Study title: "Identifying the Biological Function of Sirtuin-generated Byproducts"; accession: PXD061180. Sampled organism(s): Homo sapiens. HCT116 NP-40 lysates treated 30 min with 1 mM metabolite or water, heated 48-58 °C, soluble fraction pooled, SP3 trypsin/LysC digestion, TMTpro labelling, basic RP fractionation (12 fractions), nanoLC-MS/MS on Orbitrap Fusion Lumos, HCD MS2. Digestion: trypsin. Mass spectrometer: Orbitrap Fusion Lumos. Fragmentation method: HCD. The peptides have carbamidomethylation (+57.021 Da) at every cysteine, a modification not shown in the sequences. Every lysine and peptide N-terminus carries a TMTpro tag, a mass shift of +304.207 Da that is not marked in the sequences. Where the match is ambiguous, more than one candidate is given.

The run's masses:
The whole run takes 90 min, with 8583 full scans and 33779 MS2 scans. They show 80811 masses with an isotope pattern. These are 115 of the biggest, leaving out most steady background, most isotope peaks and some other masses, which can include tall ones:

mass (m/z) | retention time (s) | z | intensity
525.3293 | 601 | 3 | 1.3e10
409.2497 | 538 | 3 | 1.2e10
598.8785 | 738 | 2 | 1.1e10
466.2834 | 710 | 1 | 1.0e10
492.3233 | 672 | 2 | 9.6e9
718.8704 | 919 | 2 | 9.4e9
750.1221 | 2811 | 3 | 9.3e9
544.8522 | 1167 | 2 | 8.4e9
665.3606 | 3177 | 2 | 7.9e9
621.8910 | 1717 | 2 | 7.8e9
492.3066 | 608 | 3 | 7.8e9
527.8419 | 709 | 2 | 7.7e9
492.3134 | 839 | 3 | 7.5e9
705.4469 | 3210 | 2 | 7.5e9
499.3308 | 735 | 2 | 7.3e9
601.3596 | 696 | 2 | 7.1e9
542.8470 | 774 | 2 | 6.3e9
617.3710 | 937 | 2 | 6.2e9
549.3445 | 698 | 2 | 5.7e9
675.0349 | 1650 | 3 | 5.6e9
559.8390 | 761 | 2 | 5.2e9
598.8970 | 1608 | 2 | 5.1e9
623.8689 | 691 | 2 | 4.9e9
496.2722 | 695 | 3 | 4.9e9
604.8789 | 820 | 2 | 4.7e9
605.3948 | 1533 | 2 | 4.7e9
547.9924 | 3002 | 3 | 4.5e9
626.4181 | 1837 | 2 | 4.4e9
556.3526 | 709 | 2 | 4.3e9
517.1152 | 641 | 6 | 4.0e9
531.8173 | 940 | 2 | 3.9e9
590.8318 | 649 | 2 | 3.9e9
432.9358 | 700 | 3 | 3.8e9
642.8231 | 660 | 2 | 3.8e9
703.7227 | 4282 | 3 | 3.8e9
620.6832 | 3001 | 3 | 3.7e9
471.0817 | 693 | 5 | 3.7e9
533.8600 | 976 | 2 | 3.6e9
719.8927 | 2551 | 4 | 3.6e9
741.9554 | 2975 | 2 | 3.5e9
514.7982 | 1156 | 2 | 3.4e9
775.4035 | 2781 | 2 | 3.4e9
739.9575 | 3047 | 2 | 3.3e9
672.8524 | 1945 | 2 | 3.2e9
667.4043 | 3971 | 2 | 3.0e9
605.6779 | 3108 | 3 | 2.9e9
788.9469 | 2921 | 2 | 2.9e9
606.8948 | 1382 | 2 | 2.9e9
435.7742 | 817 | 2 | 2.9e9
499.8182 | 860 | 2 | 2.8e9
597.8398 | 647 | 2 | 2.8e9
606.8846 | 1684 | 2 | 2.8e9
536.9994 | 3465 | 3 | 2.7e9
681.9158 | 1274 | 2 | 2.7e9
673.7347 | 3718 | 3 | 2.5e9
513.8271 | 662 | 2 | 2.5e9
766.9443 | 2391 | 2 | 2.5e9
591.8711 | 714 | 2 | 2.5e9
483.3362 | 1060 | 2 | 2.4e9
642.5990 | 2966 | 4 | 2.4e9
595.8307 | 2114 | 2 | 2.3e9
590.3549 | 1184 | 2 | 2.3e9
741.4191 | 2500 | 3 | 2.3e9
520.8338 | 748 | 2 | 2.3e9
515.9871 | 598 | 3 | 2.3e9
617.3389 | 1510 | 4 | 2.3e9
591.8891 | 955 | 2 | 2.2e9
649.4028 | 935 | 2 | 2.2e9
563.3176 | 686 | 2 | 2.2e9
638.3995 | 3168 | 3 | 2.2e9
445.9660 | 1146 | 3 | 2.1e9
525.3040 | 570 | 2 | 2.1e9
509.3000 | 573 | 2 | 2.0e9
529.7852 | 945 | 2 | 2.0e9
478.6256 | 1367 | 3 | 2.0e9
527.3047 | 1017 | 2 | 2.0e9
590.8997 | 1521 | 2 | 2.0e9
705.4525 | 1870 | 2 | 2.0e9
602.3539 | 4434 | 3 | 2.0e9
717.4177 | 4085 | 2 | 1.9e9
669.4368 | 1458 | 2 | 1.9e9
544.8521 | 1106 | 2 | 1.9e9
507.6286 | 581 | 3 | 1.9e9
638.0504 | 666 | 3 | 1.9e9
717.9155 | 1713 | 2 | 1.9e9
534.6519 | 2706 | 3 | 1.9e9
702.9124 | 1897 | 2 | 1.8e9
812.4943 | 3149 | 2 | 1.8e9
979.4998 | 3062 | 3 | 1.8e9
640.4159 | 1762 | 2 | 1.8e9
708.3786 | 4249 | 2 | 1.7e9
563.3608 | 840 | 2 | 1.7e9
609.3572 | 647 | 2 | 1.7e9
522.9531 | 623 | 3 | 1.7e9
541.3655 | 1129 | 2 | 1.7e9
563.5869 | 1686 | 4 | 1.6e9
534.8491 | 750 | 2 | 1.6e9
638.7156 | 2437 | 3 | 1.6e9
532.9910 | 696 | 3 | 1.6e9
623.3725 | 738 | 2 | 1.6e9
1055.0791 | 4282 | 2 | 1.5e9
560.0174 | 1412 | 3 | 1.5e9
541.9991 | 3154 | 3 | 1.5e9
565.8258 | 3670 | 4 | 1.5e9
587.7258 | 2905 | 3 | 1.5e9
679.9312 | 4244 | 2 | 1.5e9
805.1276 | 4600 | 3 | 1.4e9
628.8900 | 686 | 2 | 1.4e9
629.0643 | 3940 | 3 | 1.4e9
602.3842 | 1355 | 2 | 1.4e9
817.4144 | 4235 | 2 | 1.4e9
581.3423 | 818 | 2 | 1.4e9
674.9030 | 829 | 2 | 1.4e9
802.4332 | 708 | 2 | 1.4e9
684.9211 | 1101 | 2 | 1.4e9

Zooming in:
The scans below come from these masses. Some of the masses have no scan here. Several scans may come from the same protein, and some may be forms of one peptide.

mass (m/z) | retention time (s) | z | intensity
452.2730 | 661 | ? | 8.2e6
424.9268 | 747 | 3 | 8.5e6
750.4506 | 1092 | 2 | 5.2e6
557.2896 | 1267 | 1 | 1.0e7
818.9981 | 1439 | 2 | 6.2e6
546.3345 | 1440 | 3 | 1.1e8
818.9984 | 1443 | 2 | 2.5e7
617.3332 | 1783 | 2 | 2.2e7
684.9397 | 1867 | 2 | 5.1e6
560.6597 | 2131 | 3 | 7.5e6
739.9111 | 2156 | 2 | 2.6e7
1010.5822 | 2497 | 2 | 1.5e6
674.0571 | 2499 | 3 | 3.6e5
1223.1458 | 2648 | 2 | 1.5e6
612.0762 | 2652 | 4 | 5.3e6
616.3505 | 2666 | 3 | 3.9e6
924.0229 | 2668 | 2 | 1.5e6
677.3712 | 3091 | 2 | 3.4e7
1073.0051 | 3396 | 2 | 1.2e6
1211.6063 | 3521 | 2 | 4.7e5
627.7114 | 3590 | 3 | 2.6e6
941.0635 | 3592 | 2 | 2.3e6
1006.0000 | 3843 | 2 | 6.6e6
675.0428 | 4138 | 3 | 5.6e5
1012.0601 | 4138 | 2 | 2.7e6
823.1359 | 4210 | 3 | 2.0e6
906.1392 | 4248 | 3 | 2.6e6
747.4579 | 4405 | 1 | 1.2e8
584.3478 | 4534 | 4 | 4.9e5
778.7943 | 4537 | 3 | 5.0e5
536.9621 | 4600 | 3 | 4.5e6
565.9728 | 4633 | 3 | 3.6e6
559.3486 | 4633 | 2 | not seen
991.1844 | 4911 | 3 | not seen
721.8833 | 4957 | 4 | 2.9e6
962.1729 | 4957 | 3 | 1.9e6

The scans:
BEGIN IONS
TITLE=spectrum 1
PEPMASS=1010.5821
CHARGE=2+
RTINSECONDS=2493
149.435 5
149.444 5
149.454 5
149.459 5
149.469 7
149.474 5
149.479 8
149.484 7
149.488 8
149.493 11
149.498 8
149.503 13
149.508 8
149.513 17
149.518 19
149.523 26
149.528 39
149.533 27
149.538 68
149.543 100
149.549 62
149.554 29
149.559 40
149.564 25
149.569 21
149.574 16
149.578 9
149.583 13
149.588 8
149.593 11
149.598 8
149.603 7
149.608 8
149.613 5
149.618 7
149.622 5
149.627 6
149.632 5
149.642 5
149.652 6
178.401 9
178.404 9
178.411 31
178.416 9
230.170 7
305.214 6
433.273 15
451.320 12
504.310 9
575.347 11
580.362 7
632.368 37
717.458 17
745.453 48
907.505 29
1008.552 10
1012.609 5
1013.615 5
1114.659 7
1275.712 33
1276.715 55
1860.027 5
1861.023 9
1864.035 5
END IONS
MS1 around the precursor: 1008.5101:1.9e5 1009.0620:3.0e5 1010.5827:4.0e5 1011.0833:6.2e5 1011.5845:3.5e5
First choice: QAAGIPGITPTEEK - near certain, 99%
Peak identities: 305.214: cleaved tag, 433.273: b1, 451.320: y1, 504.310: b2, 575.347: b3, 580.362: y2, 632.368: b4, 717.458: a5, 745.453: b5, 907.505: y5, 1008.552: y6, 1012.609: b8, 1013.615: b8+i, 1275.712: y9

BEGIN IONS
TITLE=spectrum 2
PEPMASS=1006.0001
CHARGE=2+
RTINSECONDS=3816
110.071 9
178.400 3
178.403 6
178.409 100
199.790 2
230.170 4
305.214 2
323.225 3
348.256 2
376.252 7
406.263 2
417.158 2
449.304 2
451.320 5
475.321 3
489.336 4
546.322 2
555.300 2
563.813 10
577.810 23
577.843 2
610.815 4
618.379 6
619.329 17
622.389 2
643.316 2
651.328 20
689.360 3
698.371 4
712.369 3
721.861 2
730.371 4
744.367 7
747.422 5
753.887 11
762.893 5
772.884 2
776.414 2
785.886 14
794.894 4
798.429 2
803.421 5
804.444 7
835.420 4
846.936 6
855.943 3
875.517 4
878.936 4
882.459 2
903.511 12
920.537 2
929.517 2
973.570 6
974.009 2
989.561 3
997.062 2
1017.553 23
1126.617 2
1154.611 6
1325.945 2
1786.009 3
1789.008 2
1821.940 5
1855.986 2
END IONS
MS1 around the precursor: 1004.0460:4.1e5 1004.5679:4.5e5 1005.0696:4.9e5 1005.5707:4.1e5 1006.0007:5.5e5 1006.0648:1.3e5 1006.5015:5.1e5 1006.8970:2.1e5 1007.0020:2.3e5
First choice: AIEEGVNHM(+15.99)WTVSAF - near certain, 99%
Peak identities: 110.071: immonium H, 305.214: cleaved tag, 348.256: a1, 376.252: b1, 489.336: b2, 577.810: b8²⁺, 618.379: b3, 651.328: b9²⁺, 744.367: b10²⁺, 747.422: b4, 785.886: b11-H2O²⁺, 794.894: b11²⁺, 804.444: b5, 835.420: b12-H2O²⁺, 875.517: a6, 878.936: b13-H2O²⁺, 903.511: b6, 989.561: a7, 1017.553: b7, 1126.617: a8, 1154.611: b8

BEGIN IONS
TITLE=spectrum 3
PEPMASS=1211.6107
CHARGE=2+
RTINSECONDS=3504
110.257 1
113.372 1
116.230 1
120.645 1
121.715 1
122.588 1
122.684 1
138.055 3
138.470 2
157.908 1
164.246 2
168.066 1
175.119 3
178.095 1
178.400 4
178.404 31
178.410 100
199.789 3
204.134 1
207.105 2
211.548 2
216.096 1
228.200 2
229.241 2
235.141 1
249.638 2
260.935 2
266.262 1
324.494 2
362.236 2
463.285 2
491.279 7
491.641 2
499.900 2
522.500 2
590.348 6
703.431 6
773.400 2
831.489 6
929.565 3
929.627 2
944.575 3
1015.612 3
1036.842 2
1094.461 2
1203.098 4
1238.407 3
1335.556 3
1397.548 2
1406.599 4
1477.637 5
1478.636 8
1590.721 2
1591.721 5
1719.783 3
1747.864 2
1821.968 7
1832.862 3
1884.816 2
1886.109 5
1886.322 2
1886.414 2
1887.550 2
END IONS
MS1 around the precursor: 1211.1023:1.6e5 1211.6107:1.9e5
First choice: GEVLQIAANQCCPECVLR at M+1 - near certain, 99%
Peak identities: 175.119: y1, 362.236: b1, 463.285: a2, 491.279: b2, 590.348: b3, 703.431: b4, 773.400: y6, 831.489: b5, 944.575: b6, 1015.612: b7, 1335.556: y10, 1406.599: y11, 1477.637: y12, 1478.636: y12+i, 1590.721: y13, 1591.721: y13+i

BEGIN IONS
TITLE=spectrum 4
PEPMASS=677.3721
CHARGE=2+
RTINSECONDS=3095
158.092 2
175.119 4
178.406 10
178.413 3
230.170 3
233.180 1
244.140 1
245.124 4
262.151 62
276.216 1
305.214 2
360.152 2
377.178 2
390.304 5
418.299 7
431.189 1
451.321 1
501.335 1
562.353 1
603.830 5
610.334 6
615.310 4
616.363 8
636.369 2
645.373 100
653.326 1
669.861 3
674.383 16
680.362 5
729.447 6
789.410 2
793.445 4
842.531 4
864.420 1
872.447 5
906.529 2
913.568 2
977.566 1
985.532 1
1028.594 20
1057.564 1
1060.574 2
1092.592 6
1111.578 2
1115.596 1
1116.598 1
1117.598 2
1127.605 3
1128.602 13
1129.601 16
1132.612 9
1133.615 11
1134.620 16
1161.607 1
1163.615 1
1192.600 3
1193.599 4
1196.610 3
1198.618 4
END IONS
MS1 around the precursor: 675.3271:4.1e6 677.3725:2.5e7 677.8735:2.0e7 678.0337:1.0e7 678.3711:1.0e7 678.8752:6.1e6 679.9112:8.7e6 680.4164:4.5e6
First choice: LM(+15.99)DLLADSR - near certain, 99%
Peak identities: 158.092: y1-NH3, 175.119: y1, 244.140: y2-H2O, 245.124: y2-NH3, 262.151: y2, 305.214: cleaved tag, 360.152: y3-NH3, 377.178: y3, 390.304: a1, 418.299: b1, 431.189: y4-NH3, 501.335: b2-CH4SO, 616.363: b3-CH4SO, 645.373: precursor-CH4SO²⁺, 674.383: y6, 680.362: b3, 729.447: b4-CH4SO, 789.410: y7, 793.445: b4, 842.531: b5-CH4SO, 872.447: y8-CH4SO, 906.529: b5, 913.568: b6-CH4SO, 977.566: b6, 1028.594: b7-CH4SO, 1092.592: b7, 1161.607: b8-H2O

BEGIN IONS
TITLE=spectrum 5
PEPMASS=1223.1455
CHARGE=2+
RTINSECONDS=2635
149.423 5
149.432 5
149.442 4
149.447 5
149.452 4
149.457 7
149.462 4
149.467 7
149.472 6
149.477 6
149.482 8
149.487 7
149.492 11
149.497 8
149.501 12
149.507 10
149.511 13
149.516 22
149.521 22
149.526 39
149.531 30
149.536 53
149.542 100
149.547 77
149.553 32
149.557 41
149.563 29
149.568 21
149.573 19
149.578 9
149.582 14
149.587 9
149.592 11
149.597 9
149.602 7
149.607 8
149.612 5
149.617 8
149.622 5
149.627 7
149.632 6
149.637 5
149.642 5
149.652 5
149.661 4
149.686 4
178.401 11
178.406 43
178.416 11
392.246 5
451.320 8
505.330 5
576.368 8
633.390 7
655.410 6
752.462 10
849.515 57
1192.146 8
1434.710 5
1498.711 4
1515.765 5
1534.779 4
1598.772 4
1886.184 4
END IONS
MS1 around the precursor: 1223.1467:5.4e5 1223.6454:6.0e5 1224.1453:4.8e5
First choice: SLAGPSSEM(+15.99)ETSVPPGFK - very likely, 90%
Peak identities: 392.246: b1, 451.320: y1, 505.330: b2, 576.368: b3, 633.390: b4, 655.410: y3, 752.462: y4, 849.515: y5

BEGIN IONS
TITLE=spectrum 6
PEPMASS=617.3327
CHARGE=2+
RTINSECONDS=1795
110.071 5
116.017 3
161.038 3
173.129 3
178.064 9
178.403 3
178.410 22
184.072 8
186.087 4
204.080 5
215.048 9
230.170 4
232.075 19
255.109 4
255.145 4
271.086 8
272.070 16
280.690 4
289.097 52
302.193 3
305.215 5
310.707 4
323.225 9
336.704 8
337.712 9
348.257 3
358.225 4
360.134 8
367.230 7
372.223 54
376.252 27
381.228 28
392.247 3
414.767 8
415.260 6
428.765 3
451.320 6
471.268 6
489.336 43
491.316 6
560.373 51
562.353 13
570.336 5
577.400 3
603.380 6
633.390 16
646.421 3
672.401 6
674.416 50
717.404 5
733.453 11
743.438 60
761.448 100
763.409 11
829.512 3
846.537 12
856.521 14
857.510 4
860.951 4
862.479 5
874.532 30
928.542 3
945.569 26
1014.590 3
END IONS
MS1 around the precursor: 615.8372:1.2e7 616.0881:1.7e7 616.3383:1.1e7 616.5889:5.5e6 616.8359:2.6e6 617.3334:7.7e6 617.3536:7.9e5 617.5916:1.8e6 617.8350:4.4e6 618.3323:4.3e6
First choice: none found

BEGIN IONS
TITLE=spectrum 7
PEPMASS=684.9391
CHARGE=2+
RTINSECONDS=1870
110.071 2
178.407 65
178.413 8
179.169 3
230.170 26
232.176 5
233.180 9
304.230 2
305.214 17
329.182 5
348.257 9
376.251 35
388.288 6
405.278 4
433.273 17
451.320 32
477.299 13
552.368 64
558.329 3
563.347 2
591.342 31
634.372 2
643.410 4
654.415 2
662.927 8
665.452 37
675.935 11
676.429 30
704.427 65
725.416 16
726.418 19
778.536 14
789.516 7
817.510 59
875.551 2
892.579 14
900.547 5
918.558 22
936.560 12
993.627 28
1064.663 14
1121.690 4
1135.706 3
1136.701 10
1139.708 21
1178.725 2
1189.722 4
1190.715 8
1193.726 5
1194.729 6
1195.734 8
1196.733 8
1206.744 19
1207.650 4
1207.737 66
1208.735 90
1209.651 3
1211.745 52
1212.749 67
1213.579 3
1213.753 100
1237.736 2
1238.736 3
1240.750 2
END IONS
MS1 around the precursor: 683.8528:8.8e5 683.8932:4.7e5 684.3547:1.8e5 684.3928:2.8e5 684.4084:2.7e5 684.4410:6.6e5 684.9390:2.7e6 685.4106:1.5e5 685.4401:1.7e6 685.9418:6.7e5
First choice: ATNLITK - near certain, 99%
Peak identities: 305.214: cleaved tag, 329.182: TNL internal, 348.257: a1, 376.251: b1, 451.320: y1, 477.299: b2, 552.368: y2, 563.347: a3, 591.342: b3, 665.452: y3, 675.935: precursor-H2O²⁺, 676.429: precursor-NH3²⁺, 704.427: b4, 778.536: y4, 789.516: a5, 817.510: b5, 875.551: y5-NH3, 892.579: y5, 900.547: b6-H2O, 918.558: b6, 993.627: y6

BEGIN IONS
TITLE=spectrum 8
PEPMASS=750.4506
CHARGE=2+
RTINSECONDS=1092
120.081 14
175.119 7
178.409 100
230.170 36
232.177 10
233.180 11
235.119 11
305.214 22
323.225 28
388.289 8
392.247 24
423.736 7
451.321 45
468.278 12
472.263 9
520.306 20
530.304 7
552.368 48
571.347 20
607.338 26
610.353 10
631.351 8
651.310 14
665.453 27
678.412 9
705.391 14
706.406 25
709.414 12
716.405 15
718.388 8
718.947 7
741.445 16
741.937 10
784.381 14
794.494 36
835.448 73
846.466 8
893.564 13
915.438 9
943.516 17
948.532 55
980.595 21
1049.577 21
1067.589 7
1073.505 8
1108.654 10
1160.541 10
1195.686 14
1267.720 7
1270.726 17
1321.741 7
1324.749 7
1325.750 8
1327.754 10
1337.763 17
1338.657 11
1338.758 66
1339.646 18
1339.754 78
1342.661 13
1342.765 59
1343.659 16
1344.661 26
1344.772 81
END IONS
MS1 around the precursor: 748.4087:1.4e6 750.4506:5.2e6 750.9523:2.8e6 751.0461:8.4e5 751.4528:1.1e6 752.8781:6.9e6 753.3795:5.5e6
First choice: SQSVEITK - near certain, 99%
Peak identities: 305.214: cleaved tag, 392.247: b1, 451.321: y1, 520.306: b2, 552.368: y2, 607.338: b3, 665.453: y3, 678.412: a4, 706.406: b4, 741.445: precursor-H2O²⁺, 741.937: precursor-NH3²⁺, 794.494: y4, 835.448: b5, 893.564: y5, 948.532: b6, 980.595: y6, 1049.577: b7, 1108.654: y7

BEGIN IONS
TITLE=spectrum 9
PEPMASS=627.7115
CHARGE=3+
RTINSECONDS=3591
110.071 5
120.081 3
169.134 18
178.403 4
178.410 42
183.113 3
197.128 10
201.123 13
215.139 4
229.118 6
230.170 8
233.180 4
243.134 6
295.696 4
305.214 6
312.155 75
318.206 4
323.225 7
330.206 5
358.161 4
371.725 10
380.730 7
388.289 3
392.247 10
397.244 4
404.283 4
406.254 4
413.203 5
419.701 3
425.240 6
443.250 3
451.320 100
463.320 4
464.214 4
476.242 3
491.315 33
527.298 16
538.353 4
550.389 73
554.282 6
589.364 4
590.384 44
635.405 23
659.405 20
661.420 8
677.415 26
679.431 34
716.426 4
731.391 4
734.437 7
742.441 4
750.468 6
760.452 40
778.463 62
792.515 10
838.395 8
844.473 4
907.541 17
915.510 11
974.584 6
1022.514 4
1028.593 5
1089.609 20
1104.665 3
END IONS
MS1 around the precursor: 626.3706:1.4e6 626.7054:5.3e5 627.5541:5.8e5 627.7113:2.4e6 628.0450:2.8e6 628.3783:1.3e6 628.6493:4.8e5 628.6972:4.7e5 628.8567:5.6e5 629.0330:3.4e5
First choice: SVVSTPVDLEVK - near certain, 99%
Peak identities: 169.134: PV-CO internal, 197.128: PV internal, 201.123: DL-CO internal, 215.139: LE-CO internal, 229.118: DL internal, 243.134: LE internal, 305.214: cleaved tag, 312.155: PVD internal, 358.161: DLE internal, 392.247: b1, 413.203: TPVD internal, 425.240: PVDL internal, 451.320: y1, 463.320: a2, 491.315: b2, 550.389: y2, 554.282: PVDLE internal, 590.384: b3, 659.405: b4-H2O, 661.420: y3-H2O, 677.415: b4, 679.431: y3, 750.468: a5, 760.452: b5-H2O, 778.463: b5, 792.515: y4, 907.541: y5, 974.584: b7, 1089.609: b8

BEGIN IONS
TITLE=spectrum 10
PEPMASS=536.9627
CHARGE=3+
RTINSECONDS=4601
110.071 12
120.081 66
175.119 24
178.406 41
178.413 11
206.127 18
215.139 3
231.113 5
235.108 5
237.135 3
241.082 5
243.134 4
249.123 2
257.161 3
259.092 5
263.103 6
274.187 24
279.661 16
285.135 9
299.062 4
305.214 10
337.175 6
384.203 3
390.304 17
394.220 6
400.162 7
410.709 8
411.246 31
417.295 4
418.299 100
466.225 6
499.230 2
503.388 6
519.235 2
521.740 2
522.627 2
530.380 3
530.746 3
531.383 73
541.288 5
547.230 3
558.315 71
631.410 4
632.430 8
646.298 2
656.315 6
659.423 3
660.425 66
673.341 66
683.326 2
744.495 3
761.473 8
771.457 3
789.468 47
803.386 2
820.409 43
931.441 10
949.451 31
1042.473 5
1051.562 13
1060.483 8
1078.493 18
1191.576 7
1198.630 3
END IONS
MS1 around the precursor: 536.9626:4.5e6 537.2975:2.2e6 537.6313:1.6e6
First choice: LLEEFDFHVR - near certain, 99%
Peak identities: 110.071: immonium H, 120.081: immonium F, 175.119: y1, 206.127: y3²⁺, 215.139: LE-CO internal, 235.108: FD-CO internal, 237.135: HV internal, 241.082: EE-H2O internal, 243.134: LE internal, 257.161: y2-NH3, 259.092: EE internal, 263.103: FD internal, 274.187: y2, 279.661: y4²⁺, 285.135: FH internal, 305.214: cleaved tag, 337.175: y5²⁺, 384.203: FHV internal, 390.304: a1, 394.220: y3-NH3, 400.162: DFH internal, 410.709: y6²⁺, 411.246: y3, 418.299: b1, 466.225: y7-H2O²⁺, 499.230: DFHV internal, 503.388: a2, 530.746: y8-H2O²⁺, 531.383: b2, 541.288: y4-NH3, 547.230: FDFH internal, 558.315: y4, 632.430: a3, 656.315: y5-NH3, 660.425: b3, 673.341: y5, 761.473: a4, 771.457: b4-H2O, 789.468: b4, 803.386: y6-NH3, 820.409: y6, 931.441: y7-H2O, 949.451: y7, 1051.562: b6, 1060.483: y8-H2O, 1078.493: y8, 1191.576: y9, 1198.630: b7

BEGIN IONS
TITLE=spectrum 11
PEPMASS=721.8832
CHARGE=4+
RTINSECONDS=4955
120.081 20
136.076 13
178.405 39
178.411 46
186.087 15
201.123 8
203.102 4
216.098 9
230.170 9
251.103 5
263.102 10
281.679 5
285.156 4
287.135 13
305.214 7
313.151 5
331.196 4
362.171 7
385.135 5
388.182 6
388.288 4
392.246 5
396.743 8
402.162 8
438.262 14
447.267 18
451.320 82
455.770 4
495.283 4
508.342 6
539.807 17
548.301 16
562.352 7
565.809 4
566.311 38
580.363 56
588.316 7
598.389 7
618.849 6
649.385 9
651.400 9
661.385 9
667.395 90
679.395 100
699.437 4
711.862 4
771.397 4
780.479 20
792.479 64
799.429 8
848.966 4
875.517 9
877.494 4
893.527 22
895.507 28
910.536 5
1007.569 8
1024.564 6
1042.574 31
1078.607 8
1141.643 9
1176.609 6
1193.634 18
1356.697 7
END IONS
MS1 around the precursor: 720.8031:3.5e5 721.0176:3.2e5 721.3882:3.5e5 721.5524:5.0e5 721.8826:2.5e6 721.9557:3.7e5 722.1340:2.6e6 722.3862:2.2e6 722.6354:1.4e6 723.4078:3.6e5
First choice: SSSLLTNADYTTGQVFDLSEK - near certain, 99%
Peak identities: 120.081: immonium F, 136.076: immonium Y, 186.087: NA internal, 201.123: SL internal, 203.102: TT internal, 216.098: TN internal, 263.102: FD internal, 281.679: y2-H2O²⁺, 285.156: GQV internal, 287.135: TNA internal, 305.214: cleaved tag, 362.171: VFD internal, 388.182: TTGQ internal, 392.246: b1, 402.162: TNAD internal, 451.320: y1, 548.301: b3-H2O, 562.352: y2-H2O, 566.311: b3, 580.363: y2, 649.385: y3-H2O, 651.400: a4, 661.385: b4-H2O, 667.395: y3, 679.395: b4, 780.479: y4, 792.479: b5, 875.517: b6-H2O, 877.494: y5-H2O, 893.527: b6, 895.507: y5, 1007.569: b7, 1024.564: y6-H2O, 1042.574: y6, 1078.607: b8, 1141.643: y7, 1176.609: b9-NH3, 1193.634: b9, 1356.697: b10

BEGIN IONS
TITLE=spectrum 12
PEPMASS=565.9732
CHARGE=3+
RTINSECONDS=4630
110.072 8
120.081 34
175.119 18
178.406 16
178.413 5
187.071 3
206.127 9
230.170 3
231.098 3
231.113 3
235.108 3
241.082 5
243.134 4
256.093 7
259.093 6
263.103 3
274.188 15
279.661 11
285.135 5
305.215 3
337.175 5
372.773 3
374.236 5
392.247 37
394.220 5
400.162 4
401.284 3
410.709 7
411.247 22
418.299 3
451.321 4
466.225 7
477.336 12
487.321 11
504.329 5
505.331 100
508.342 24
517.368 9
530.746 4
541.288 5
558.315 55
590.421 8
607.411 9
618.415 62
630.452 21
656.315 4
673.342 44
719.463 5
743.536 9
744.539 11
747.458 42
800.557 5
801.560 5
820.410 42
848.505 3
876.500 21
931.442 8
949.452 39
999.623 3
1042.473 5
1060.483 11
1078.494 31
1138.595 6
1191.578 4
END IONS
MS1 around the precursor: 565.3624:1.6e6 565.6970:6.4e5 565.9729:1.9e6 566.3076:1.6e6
Relative to scan 10, this peptide measures about 87.03 Da heavier. Shared peaks include scan 10's y4²⁺, y5, y5²⁺, y6, y6²⁺, y7, y8 and y9. Shifted by that mass: scan 10's b1 to 505.331 (b2 here), b2 to 618.415 (b3 here), b3 to 747.458 (b4 here), b4 to 876.500 (b5 here), b6 to 1138.595 (b7 here).
First choice: SLLEEFDFHVR - near certain, 99%
Peak identities: 110.072: immonium H, 120.081: immonium F, 175.119: y1, 206.127: y3²⁺, 231.098: EE-CO internal, 235.108: FD-CO internal, 241.082: EE-H2O internal, 243.134: LE internal, 259.093: EE internal, 263.103: FD internal, 274.188: y2, 279.661: y4²⁺, 285.135: FH internal, 305.215: cleaved tag, 337.175: y5²⁺, 392.247: b1, 394.220: y3-NH3, 400.162: DFH internal, 410.709: y6²⁺, 411.247: y3, 466.225: y7-H2O²⁺, 477.336: a2, 487.321: b2-H2O, 505.331: b2, 530.746: y8-H2O²⁺, 541.288: y4-NH3, 558.315: y4, 590.421: a3, 618.415: b3, 656.315: y5-NH3, 673.342: y5, 719.463: a4, 747.458: b4, 820.410: y6, 848.505: a5, 876.500: b5, 931.442: y7-H2O, 949.452: y7, 1060.483: y8-H2O, 1078.494: y8, 1138.595: b7, 1191.578: y9

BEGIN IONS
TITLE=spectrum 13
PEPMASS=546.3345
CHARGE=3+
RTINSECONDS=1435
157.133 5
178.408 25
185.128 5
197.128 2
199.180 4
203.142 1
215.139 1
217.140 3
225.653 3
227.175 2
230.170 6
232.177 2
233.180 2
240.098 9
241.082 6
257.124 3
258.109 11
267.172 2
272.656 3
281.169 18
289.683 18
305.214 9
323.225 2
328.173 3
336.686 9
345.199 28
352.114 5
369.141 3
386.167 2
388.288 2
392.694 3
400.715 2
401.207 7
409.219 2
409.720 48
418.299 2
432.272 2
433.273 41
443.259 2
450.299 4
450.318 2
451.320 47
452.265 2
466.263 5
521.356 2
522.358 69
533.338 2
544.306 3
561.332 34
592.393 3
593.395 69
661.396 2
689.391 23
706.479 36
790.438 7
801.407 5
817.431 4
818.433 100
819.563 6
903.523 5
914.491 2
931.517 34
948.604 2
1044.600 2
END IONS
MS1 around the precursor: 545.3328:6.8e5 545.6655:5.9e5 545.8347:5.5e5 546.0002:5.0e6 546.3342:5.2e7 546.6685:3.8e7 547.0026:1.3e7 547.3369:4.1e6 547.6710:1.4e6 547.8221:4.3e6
First choice: QQQEILAAK - near certain, 99%
Peak identities: 157.133: LA-CO internal, 185.128: LA internal, 199.180: IL-CO internal, 227.175: IL internal, 240.098: QE-H2O internal, 257.124: QQ internal, 258.109: QE internal, 305.214: cleaved tag, 386.167: QQE internal, 433.273: b1, 451.320: y1, 522.358: y2, 533.338: a2, 544.306: b2-NH3, 561.332: b2, 593.395: y3, 661.396: a3, 689.391: b3, 706.479: y4, 790.438: a4, 801.407: b4-NH3, 818.433: b4, 819.563: y5, 903.523: a5, 914.491: b5-NH3, 931.517: b5, 948.604: y6, 1044.600: b6

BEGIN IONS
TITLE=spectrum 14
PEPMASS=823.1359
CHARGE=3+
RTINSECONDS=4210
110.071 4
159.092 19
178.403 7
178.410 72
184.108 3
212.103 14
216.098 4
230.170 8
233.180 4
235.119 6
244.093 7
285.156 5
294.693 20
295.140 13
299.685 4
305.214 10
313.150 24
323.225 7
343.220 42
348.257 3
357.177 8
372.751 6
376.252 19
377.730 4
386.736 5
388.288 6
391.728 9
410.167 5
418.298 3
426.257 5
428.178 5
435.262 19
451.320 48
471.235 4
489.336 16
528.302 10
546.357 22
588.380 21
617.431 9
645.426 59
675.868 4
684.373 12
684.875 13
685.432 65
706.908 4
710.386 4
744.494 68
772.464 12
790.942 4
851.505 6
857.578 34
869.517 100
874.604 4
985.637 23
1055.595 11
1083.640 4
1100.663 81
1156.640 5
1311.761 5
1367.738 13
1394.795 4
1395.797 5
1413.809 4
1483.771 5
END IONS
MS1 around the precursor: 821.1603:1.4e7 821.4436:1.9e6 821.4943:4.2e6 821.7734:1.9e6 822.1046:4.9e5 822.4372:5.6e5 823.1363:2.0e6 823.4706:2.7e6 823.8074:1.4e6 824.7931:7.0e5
First choice: ALGVVLQDPNTWPSPHK - near certain, 99%
Peak identities: 110.071: immonium H, 159.092: immonium W, 184.108: PN-CO internal, 212.103: PN internal, 216.098: NT internal, 235.119: PH internal, 244.093: QD internal, 294.693: y2²⁺, 295.140: PNT-H2O internal, 305.214: cleaved tag, 313.150: PNT internal, 343.220: y3²⁺, 348.257: a1, 357.177: LQD internal, 376.252: b1, 377.730: y4-H2O²⁺, 386.736: y4²⁺, 426.257: y5-H2O²⁺, 428.178: DPNT internal, 435.262: y5²⁺, 451.320: y1, 489.336: b2, 528.302: y6²⁺, 546.357: b3, 588.380: y2, 617.431: a4, 645.426: b4, 684.373: y9²⁺, 684.875: y9²⁺+i, 685.432: y3, 744.494: b5, 772.464: y4, 851.505: y5-H2O, 857.578: b6, 869.517: y5, 985.637: b7, 1055.595: y6, 1083.640: b8-NH3, 1100.663: b8, 1156.640: y7, 1311.761: b10, 1367.738: y9, 1394.795: b11-H2O, 1395.797: b11-H2O+i

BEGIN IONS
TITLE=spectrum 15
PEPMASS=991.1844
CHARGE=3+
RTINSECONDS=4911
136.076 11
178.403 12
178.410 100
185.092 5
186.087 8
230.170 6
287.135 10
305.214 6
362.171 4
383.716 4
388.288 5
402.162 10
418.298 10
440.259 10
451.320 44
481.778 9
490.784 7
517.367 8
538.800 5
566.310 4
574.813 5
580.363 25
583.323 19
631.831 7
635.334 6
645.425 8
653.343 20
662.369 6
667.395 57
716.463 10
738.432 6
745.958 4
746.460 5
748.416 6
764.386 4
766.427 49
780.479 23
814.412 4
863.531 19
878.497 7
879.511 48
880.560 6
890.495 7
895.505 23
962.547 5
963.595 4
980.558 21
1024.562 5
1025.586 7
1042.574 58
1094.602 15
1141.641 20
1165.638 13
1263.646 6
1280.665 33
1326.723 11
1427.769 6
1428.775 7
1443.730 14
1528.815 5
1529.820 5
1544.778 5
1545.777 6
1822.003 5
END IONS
Against scan 11, the neutral mass is about 87.03 Da heavier. Shared peaks include scan 11's b3, y1, y2, y3, y4, y5, y6 and y7. Shifted by that mass: scan 11's b4 to 766.427 (b5 here), b5 to 879.511 (b6 here), b6 to 980.558 (b7 here), b7 to 1094.602 (b8 here), b8 to 1165.638 (b9 here).
First choice: SSSSLLTNADYTTGQVFDLSEK - near certain, 99%
Peak identities: 136.076: immonium Y, 186.087: NA internal, 287.135: TNA internal, 305.214: cleaved tag, 362.171: VFD internal, 402.162: TNAD internal, 451.320: y1, 566.310: b3, 580.363: y2, 635.334: b4-H2O, 653.343: b4, 667.395: y3, 738.432: a5, 748.416: b5-H2O, 766.427: b5, 780.479: y4, 879.511: b6, 895.505: y5, 962.547: b7-H2O, 980.558: b7, 1024.562: y6-H2O, 1042.574: y6, 1094.602: b8, 1141.641: y7, 1165.638: b9, 1263.646: b10-NH3, 1280.665: b10, 1326.723: y9, 1427.769: y10, 1428.775: y10+i, 1443.730: b11, 1528.815: y11, 1529.820: y11+i, 1544.778: b12, 1545.777: b12+i

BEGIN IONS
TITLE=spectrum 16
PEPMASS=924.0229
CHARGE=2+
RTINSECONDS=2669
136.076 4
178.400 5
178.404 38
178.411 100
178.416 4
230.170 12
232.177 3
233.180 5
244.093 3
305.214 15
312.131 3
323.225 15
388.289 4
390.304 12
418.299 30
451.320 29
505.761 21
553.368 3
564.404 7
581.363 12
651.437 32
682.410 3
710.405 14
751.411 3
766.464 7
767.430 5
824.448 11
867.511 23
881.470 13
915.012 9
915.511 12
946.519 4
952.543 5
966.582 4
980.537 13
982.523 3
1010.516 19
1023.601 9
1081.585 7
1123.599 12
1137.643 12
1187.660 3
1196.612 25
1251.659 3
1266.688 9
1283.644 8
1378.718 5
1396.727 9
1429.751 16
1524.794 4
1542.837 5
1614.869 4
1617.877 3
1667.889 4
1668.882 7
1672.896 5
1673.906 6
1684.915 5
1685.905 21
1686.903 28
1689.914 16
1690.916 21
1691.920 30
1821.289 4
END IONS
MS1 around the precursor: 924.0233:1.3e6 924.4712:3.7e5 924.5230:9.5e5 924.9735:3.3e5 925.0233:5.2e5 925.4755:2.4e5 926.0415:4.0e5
First choice: LYENGVTDSLK - near certain, 99%
Peak identities: 136.076: immonium Y, 244.093: EN internal, 305.214: cleaved tag, 390.304: a1, 418.299: b1, 451.320: y1, 553.368: a2, 564.404: y2, 581.363: b2, 651.437: y3, 682.410: a3, 710.405: b3, 766.464: y4, 824.448: b4, 867.511: y5, 881.470: b5, 915.012: precursor-H2O²⁺, 915.511: precursor-NH3²⁺, 952.543: a6, 966.582: y6, 980.537: b6, 1023.601: y7, 1081.585: b7, 1137.643: y8, 1196.612: b8, 1266.688: y9, 1283.644: b9, 1378.718: b10-H2O, 1396.727: b10, 1429.751: y10

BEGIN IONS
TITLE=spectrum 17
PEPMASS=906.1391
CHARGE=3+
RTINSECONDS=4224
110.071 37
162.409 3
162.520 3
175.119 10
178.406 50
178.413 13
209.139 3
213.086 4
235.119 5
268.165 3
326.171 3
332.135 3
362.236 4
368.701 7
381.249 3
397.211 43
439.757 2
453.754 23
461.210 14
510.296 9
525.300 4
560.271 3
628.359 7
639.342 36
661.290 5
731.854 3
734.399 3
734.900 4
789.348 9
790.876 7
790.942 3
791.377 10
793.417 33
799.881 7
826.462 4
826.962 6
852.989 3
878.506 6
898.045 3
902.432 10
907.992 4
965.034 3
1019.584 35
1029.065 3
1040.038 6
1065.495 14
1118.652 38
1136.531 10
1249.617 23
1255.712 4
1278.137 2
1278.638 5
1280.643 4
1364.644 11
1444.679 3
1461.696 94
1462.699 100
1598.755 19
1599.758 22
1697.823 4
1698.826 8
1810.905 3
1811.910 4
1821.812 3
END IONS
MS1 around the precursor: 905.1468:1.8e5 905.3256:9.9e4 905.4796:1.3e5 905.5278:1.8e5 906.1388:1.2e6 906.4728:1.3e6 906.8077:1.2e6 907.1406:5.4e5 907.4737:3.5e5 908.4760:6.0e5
First choice: GYNPGLLVHPDLAYLQAEGGGDR - near certain, 99%
Peak identities: 110.071: immonium H, 175.119: y1, 213.086: PD internal, 235.119: HP internal, 268.165: PGL internal, 326.171: PDL internal, 362.236: b1, 381.249: PGLL internal, 461.210: y5, 525.300: b2, 560.271: PDLAY internal, 628.359: b9²⁺, 639.342: b3, 661.290: y7, 734.399: b11²⁺, 734.900: b11²⁺+i, 789.348: y8, 790.876: y15-H2O²⁺, 790.942: b12²⁺, 791.377: y15-H2O²⁺+i, 793.417: b5, 799.881: y15²⁺, 826.462: b13²⁺, 826.962: b13²⁺+i, 902.432: y9, 907.992: b14²⁺, 1019.584: b7, 1065.495: y10, 1118.652: b8, 1136.531: y11, 1249.617: y12, 1255.712: b9, 1364.644: y13, 1444.679: y14-NH3, 1461.696: y14, 1462.699: y14+i, 1598.755: y15, 1599.758: y15+i, 1697.823: y16, 1698.826: y16+i, 1810.905: y17, 1811.910: y17+i

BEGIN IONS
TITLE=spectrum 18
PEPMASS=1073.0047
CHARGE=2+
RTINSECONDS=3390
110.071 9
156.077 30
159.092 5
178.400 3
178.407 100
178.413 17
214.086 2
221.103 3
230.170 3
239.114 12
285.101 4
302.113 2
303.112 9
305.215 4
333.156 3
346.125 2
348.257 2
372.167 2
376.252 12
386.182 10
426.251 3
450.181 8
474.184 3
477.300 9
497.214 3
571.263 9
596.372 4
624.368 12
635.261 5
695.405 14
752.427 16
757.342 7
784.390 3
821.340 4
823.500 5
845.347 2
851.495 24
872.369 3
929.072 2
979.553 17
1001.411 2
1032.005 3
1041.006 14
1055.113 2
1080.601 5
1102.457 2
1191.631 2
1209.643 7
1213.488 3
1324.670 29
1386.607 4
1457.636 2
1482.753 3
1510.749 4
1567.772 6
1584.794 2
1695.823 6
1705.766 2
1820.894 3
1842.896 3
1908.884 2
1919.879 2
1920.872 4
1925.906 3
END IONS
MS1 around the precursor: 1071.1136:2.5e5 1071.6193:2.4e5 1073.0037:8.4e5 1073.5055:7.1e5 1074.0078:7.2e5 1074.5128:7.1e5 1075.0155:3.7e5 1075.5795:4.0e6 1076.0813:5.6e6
First choice: ATFAGVQTEDWGQFM(+15.99)H - near certain, 99%
Peak identities: 110.071: immonium H, 156.077: y1, 159.092: immonium W, 239.114: y2-CH4SO, 285.101: y2-H2O, 302.113: DW internal, 303.112: y2, 305.215: cleaved tag, 333.156: GQF internal, 346.125: TED internal, 348.257: a1, 372.167: WGQ internal, 376.252: b1, 386.182: y3-CH4SO, 450.181: y3, 474.184: QTED internal, 477.300: b2, 571.263: y5-CH4SO, 596.372: a3, 624.368: b3, 635.261: y5, 695.405: b4, 752.427: b5, 757.342: y6-CH4SO, 821.340: y6, 823.500: a6, 851.495: b6, 872.369: y7-CH4SO, 979.553: b7, 1001.411: y8-CH4SO, 1041.006: precursor-CH4SO²⁺, 1080.601: b8, 1102.457: y9-CH4SO, 1191.631: b9-H2O, 1209.643: b9, 1324.670: b10, 1386.607: y12-CH4SO, 1457.636: y13-CH4SO, 1482.753: a11, 1510.749: b11, 1567.772: b12, 1695.823: b13, 1705.766: y15-CH4SO, 1842.896: b14

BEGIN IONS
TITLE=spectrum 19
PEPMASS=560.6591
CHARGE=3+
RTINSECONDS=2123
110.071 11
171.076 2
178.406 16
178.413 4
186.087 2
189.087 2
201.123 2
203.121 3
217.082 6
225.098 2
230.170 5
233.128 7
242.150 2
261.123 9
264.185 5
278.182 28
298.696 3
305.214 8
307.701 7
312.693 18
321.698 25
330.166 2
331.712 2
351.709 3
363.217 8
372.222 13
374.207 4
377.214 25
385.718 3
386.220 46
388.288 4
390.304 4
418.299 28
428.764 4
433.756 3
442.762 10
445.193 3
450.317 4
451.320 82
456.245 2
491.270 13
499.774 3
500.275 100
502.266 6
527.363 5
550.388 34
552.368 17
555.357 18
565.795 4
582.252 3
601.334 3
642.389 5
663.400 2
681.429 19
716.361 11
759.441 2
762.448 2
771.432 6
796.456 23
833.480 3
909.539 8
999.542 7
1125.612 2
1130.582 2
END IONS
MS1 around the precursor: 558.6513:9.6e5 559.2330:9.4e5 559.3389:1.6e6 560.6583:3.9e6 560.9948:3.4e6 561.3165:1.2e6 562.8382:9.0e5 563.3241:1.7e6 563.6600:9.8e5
First choice: LHSELDMVK - near certain, 99%
Peak identities: 110.071: immonium H, 189.087: SE-CO internal, 217.082: SE internal, 225.098: HS internal, 278.182: b2²⁺, 305.214: cleaved tag, 312.693: b3-H2O²⁺, 321.698: b3²⁺, 330.166: SEL internal, 377.214: b4-H2O²⁺, 386.220: b4²⁺, 390.304: a1, 418.299: b1, 433.756: b5-H2O²⁺, 442.762: b5²⁺, 445.193: SELD internal, 451.320: y1, 491.270: b6-H2O²⁺, 500.275: b6²⁺, 527.363: a2, 550.388: y2, 555.357: b2, 565.795: b7²⁺, 642.389: b3, 681.429: y3, 771.432: b4, 796.456: y4, 909.539: y5, 999.542: b6, 1125.612: y7, 1130.582: b7

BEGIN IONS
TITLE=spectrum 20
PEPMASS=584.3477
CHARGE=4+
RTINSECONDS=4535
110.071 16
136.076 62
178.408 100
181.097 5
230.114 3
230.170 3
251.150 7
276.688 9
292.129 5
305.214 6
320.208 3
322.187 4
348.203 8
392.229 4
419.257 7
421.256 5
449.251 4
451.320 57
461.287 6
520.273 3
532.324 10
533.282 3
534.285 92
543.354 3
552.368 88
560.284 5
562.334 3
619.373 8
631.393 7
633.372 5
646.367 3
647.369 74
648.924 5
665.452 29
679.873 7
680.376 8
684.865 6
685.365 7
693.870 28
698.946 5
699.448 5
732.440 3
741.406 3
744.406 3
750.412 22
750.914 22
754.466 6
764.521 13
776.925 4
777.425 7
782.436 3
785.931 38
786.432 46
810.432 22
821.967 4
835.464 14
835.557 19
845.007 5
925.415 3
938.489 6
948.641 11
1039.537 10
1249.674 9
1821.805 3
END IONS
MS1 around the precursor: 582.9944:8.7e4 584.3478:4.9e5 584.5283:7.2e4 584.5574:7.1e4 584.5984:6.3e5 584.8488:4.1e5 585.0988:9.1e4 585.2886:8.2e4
First choice: NDLYQTPLHLAVITK - near certain, 99%
Peak identities: 110.071: immonium H, 136.076: immonium Y, 230.114: QT internal, 251.150: LH internal, 276.688: y2²⁺, 292.129: YQ internal, 305.214: cleaved tag, 322.187: HLA internal, 348.203: PLH internal, 419.257: b1, 421.256: HLAV internal, 449.251: TPLH internal, 451.320: y1, 461.287: PLHL internal, 532.324: PLHLA internal, 534.285: b2, 543.354: y7²⁺, 552.368: y2, 619.373: a3, 631.393: PLHLAV internal, 647.369: b3, 665.452: y3, 684.865: b9-H2O²⁺, 685.365: b9-H2O²⁺+i, 693.870: b9²⁺, 698.946: y10²⁺, 699.448: y10²⁺+i, 741.406: b10-H2O²⁺, 750.412: b10²⁺, 750.914: b10²⁺+i, 754.466: y11-NH3²⁺, 764.521: y4, 776.925: b11-H2O²⁺, 777.425: b11-NH3²⁺, 782.436: a4, 785.931: b11²⁺, 786.432: b11²⁺+i, 810.432: b4, 835.464: b12²⁺, 835.557: y5, 938.489: b5, 948.641: y6, 1039.537: b6, 1249.674: b8

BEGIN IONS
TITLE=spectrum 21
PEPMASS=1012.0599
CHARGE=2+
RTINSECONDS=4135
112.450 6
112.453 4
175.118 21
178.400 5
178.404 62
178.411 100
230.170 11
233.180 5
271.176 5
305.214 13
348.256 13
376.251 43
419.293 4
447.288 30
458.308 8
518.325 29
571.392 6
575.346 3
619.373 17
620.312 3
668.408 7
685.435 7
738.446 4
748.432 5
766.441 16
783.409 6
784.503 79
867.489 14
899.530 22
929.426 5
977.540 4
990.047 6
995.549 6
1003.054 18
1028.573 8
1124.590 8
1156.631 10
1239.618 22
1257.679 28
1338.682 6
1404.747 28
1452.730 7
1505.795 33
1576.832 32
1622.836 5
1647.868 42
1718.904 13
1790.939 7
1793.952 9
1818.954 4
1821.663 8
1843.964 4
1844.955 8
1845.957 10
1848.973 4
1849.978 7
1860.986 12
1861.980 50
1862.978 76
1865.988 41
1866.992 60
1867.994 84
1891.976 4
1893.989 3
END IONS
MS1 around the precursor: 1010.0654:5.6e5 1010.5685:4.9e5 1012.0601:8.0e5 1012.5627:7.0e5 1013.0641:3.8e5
First choice: AAATFTQEDVNLGLIR - near certain, 99%
Peak identities: 175.118: y1, 271.176: y2-NH3, 305.214: cleaved tag, 348.256: a1, 376.251: b1, 419.293: a2, 447.288: b2, 458.308: y4, 518.325: b3, 571.392: y5, 619.373: b4, 668.408: y6-NH3, 685.435: y6, 738.446: a5, 748.432: b5-H2O, 766.441: b5, 784.503: y7, 867.489: b6, 899.530: y8, 977.540: b7-H2O, 995.549: b7, 1003.054: precursor-H2O²⁺, 1028.573: y9, 1124.590: b8, 1156.631: y10, 1239.618: b9, 1257.679: y11, 1338.682: b10, 1404.747: y12, 1452.730: b11, 1505.795: y13, 1576.832: y14, 1622.836: b13, 1647.868: y15, 1718.904: b14-NH3

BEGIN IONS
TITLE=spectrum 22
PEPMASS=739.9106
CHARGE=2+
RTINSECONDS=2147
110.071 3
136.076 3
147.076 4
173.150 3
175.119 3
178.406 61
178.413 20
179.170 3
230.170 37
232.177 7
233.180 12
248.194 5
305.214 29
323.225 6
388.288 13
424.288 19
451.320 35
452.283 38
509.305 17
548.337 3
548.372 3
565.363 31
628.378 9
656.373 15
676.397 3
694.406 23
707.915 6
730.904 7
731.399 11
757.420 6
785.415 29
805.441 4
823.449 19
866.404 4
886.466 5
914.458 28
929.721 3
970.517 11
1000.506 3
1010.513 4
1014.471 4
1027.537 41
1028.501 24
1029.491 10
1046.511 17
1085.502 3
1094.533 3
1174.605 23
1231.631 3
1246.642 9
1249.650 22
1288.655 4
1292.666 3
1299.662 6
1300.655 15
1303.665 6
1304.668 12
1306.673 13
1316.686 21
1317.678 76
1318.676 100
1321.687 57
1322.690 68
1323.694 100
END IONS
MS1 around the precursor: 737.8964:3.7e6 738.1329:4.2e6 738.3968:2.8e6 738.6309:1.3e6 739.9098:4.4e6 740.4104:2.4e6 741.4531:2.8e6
First choice: FGFEENK - near certain, 99%
Peak identities: 305.214: cleaved tag, 424.288: a1, 451.320: y1, 452.283: b1, 509.305: b2, 548.337: y2-NH3, 565.363: y2, 628.378: a3, 656.373: b3, 676.397: y3-H2O, 694.406: y3, 730.904: precursor-H2O²⁺, 731.399: precursor-NH3²⁺, 757.420: a4, 785.415: b4, 805.441: y4-H2O, 823.449: y4, 886.466: a5, 914.458: b5, 970.517: y5, 1000.506: a6, 1010.513: y6-NH3, 1027.537: y6, 1028.501: b6

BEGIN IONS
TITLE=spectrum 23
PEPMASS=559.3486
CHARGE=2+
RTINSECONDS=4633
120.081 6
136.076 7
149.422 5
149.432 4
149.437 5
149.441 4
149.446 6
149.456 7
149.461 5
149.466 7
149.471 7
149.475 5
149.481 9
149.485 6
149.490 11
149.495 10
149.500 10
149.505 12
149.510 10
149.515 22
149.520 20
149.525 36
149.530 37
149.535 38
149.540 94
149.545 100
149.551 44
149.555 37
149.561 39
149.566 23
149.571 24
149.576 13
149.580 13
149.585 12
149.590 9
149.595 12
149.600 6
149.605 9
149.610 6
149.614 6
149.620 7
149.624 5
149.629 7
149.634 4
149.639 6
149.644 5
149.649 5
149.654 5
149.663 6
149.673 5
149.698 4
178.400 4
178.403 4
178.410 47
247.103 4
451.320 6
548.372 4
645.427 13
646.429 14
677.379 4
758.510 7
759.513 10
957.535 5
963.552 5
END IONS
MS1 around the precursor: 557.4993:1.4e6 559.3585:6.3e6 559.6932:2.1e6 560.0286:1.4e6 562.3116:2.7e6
First choice: LGLGILNN - long shot, 30%
Peak identities: 247.103: y2, 645.427: b4, 758.510: b5

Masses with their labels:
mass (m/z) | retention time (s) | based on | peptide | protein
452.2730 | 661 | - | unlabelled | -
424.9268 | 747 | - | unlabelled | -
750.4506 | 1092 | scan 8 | SQSVEITK | USO1
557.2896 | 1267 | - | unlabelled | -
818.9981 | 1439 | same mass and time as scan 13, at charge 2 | QQQEILAAK | COPS5
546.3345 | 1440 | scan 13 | QQQEILAAK | COPS5
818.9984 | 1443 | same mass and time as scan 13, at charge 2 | QQQEILAAK | COPS5
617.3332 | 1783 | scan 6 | unlabelled | -
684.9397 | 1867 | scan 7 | ATNLITK | FRAS1
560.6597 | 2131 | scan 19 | LHSELDMVK | TOM1L1
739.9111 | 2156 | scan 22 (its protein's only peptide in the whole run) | FGFEENK | MND1 (or a close relative) (rests on one peptide)
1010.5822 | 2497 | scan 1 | QAAGIPGITPTEEK | CYP20A1
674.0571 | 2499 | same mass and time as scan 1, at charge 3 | QAAGIPGITPTEEK | CYP20A1
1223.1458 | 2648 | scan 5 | SLAGPSSEM(+15.99)ETSVPPGFK | NPLOC4
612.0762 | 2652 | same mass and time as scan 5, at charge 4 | SLAGPSSEM(+15.99)ETSVPPGFK | NPLOC4
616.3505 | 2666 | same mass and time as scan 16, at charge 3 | LYENGVTDSLK | CYP20A1
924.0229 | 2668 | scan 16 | LYENGVTDSLK | CYP20A1
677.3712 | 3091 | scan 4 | LM(+15.99)DLLADSR | USO1
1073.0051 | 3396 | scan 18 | ATFAGVQTEDWGQFM(+15.99)H | TOM1L1
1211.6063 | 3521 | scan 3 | GEVLQIAANQCCPECVLR at M+1 | FRAS1
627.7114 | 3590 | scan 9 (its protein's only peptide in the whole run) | SVVSTPVDLEVK | SCAP (rests on one peptide)
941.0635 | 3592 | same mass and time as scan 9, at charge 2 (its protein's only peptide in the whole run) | SVVSTPVDLEVK | SCAP (rests on one peptide)
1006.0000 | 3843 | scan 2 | AIEEGVNHM(+15.99)WTVSAF | GNPDA2 (or a close relative)
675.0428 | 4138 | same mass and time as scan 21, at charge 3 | AAATFTQEDVNLGLIR | FRAS1
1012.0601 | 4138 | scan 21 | AAATFTQEDVNLGLIR | FRAS1
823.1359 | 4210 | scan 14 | ALGVVLQDPNTWPSPHK | CYP20A1
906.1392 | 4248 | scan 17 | GYNPGLLVHPDLAYLQAEGGGDR | NFKB1
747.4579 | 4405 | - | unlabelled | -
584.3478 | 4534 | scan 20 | NDLYQTPLHLAVITK | NFKB1
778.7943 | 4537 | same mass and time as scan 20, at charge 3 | NDLYQTPLHLAVITK | NFKB1
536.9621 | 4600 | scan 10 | LLEEFDFHVR | USO1
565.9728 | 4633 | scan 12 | SLLEEFDFHVR | USO1
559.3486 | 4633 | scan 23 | LGLGILNN (only a guess) | NFKB1, if the peptide is right
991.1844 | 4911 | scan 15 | SSSSLLTNADYTTGQVFDLSEK | COPS5
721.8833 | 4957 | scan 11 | SSSLLTNADYTTGQVFDLSEK | COPS5
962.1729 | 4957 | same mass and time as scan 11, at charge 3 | SSSLLTNADYTTGQVFDLSEK | COPS5

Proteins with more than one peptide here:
- Scans 1, 14 and 16: 3 peptides of Cytochrome P450 20A1 (CYP20A1, Q6UW02). These scans cover residues 28-41, 126-136 and 367-383 of its 462 residues.
- Scans 3, 7 and 21: 3 peptides of Extracellular matrix organizing protein FRAS1 (FRAS1, Q86XX4). These scans cover residues 73-90, 2458-2464 and 2501-2516 of its 4008 residues.
- Scans 4, 8, 10 and 12: 4 peptides of General vesicular transport factor p115 (USO1, O60763). These scans cover residues 129-139, 171-179 and 803-810 of its 962 residues.
- Scans 11, 13 and 15: 3 peptides of COP9 signalosome complex subunit 5 (COPS5, Q92905). These scans cover residues 35-43 and 251-272 of its 334 residues.
- Scans 17 and 20: 2 peptides of Nuclear factor NF-kappa-B p105 subunit (NFKB1, P19838). These scans cover residues 164-186 and 579-593 of its 968 residues. Scan 23 may belong here too.
- Scans 18 and 19: 2 peptides of TOM1-like protein 1 (TOM1L1, O75674). These scans cover residues 22-37 and 205-213 of its 476 residues.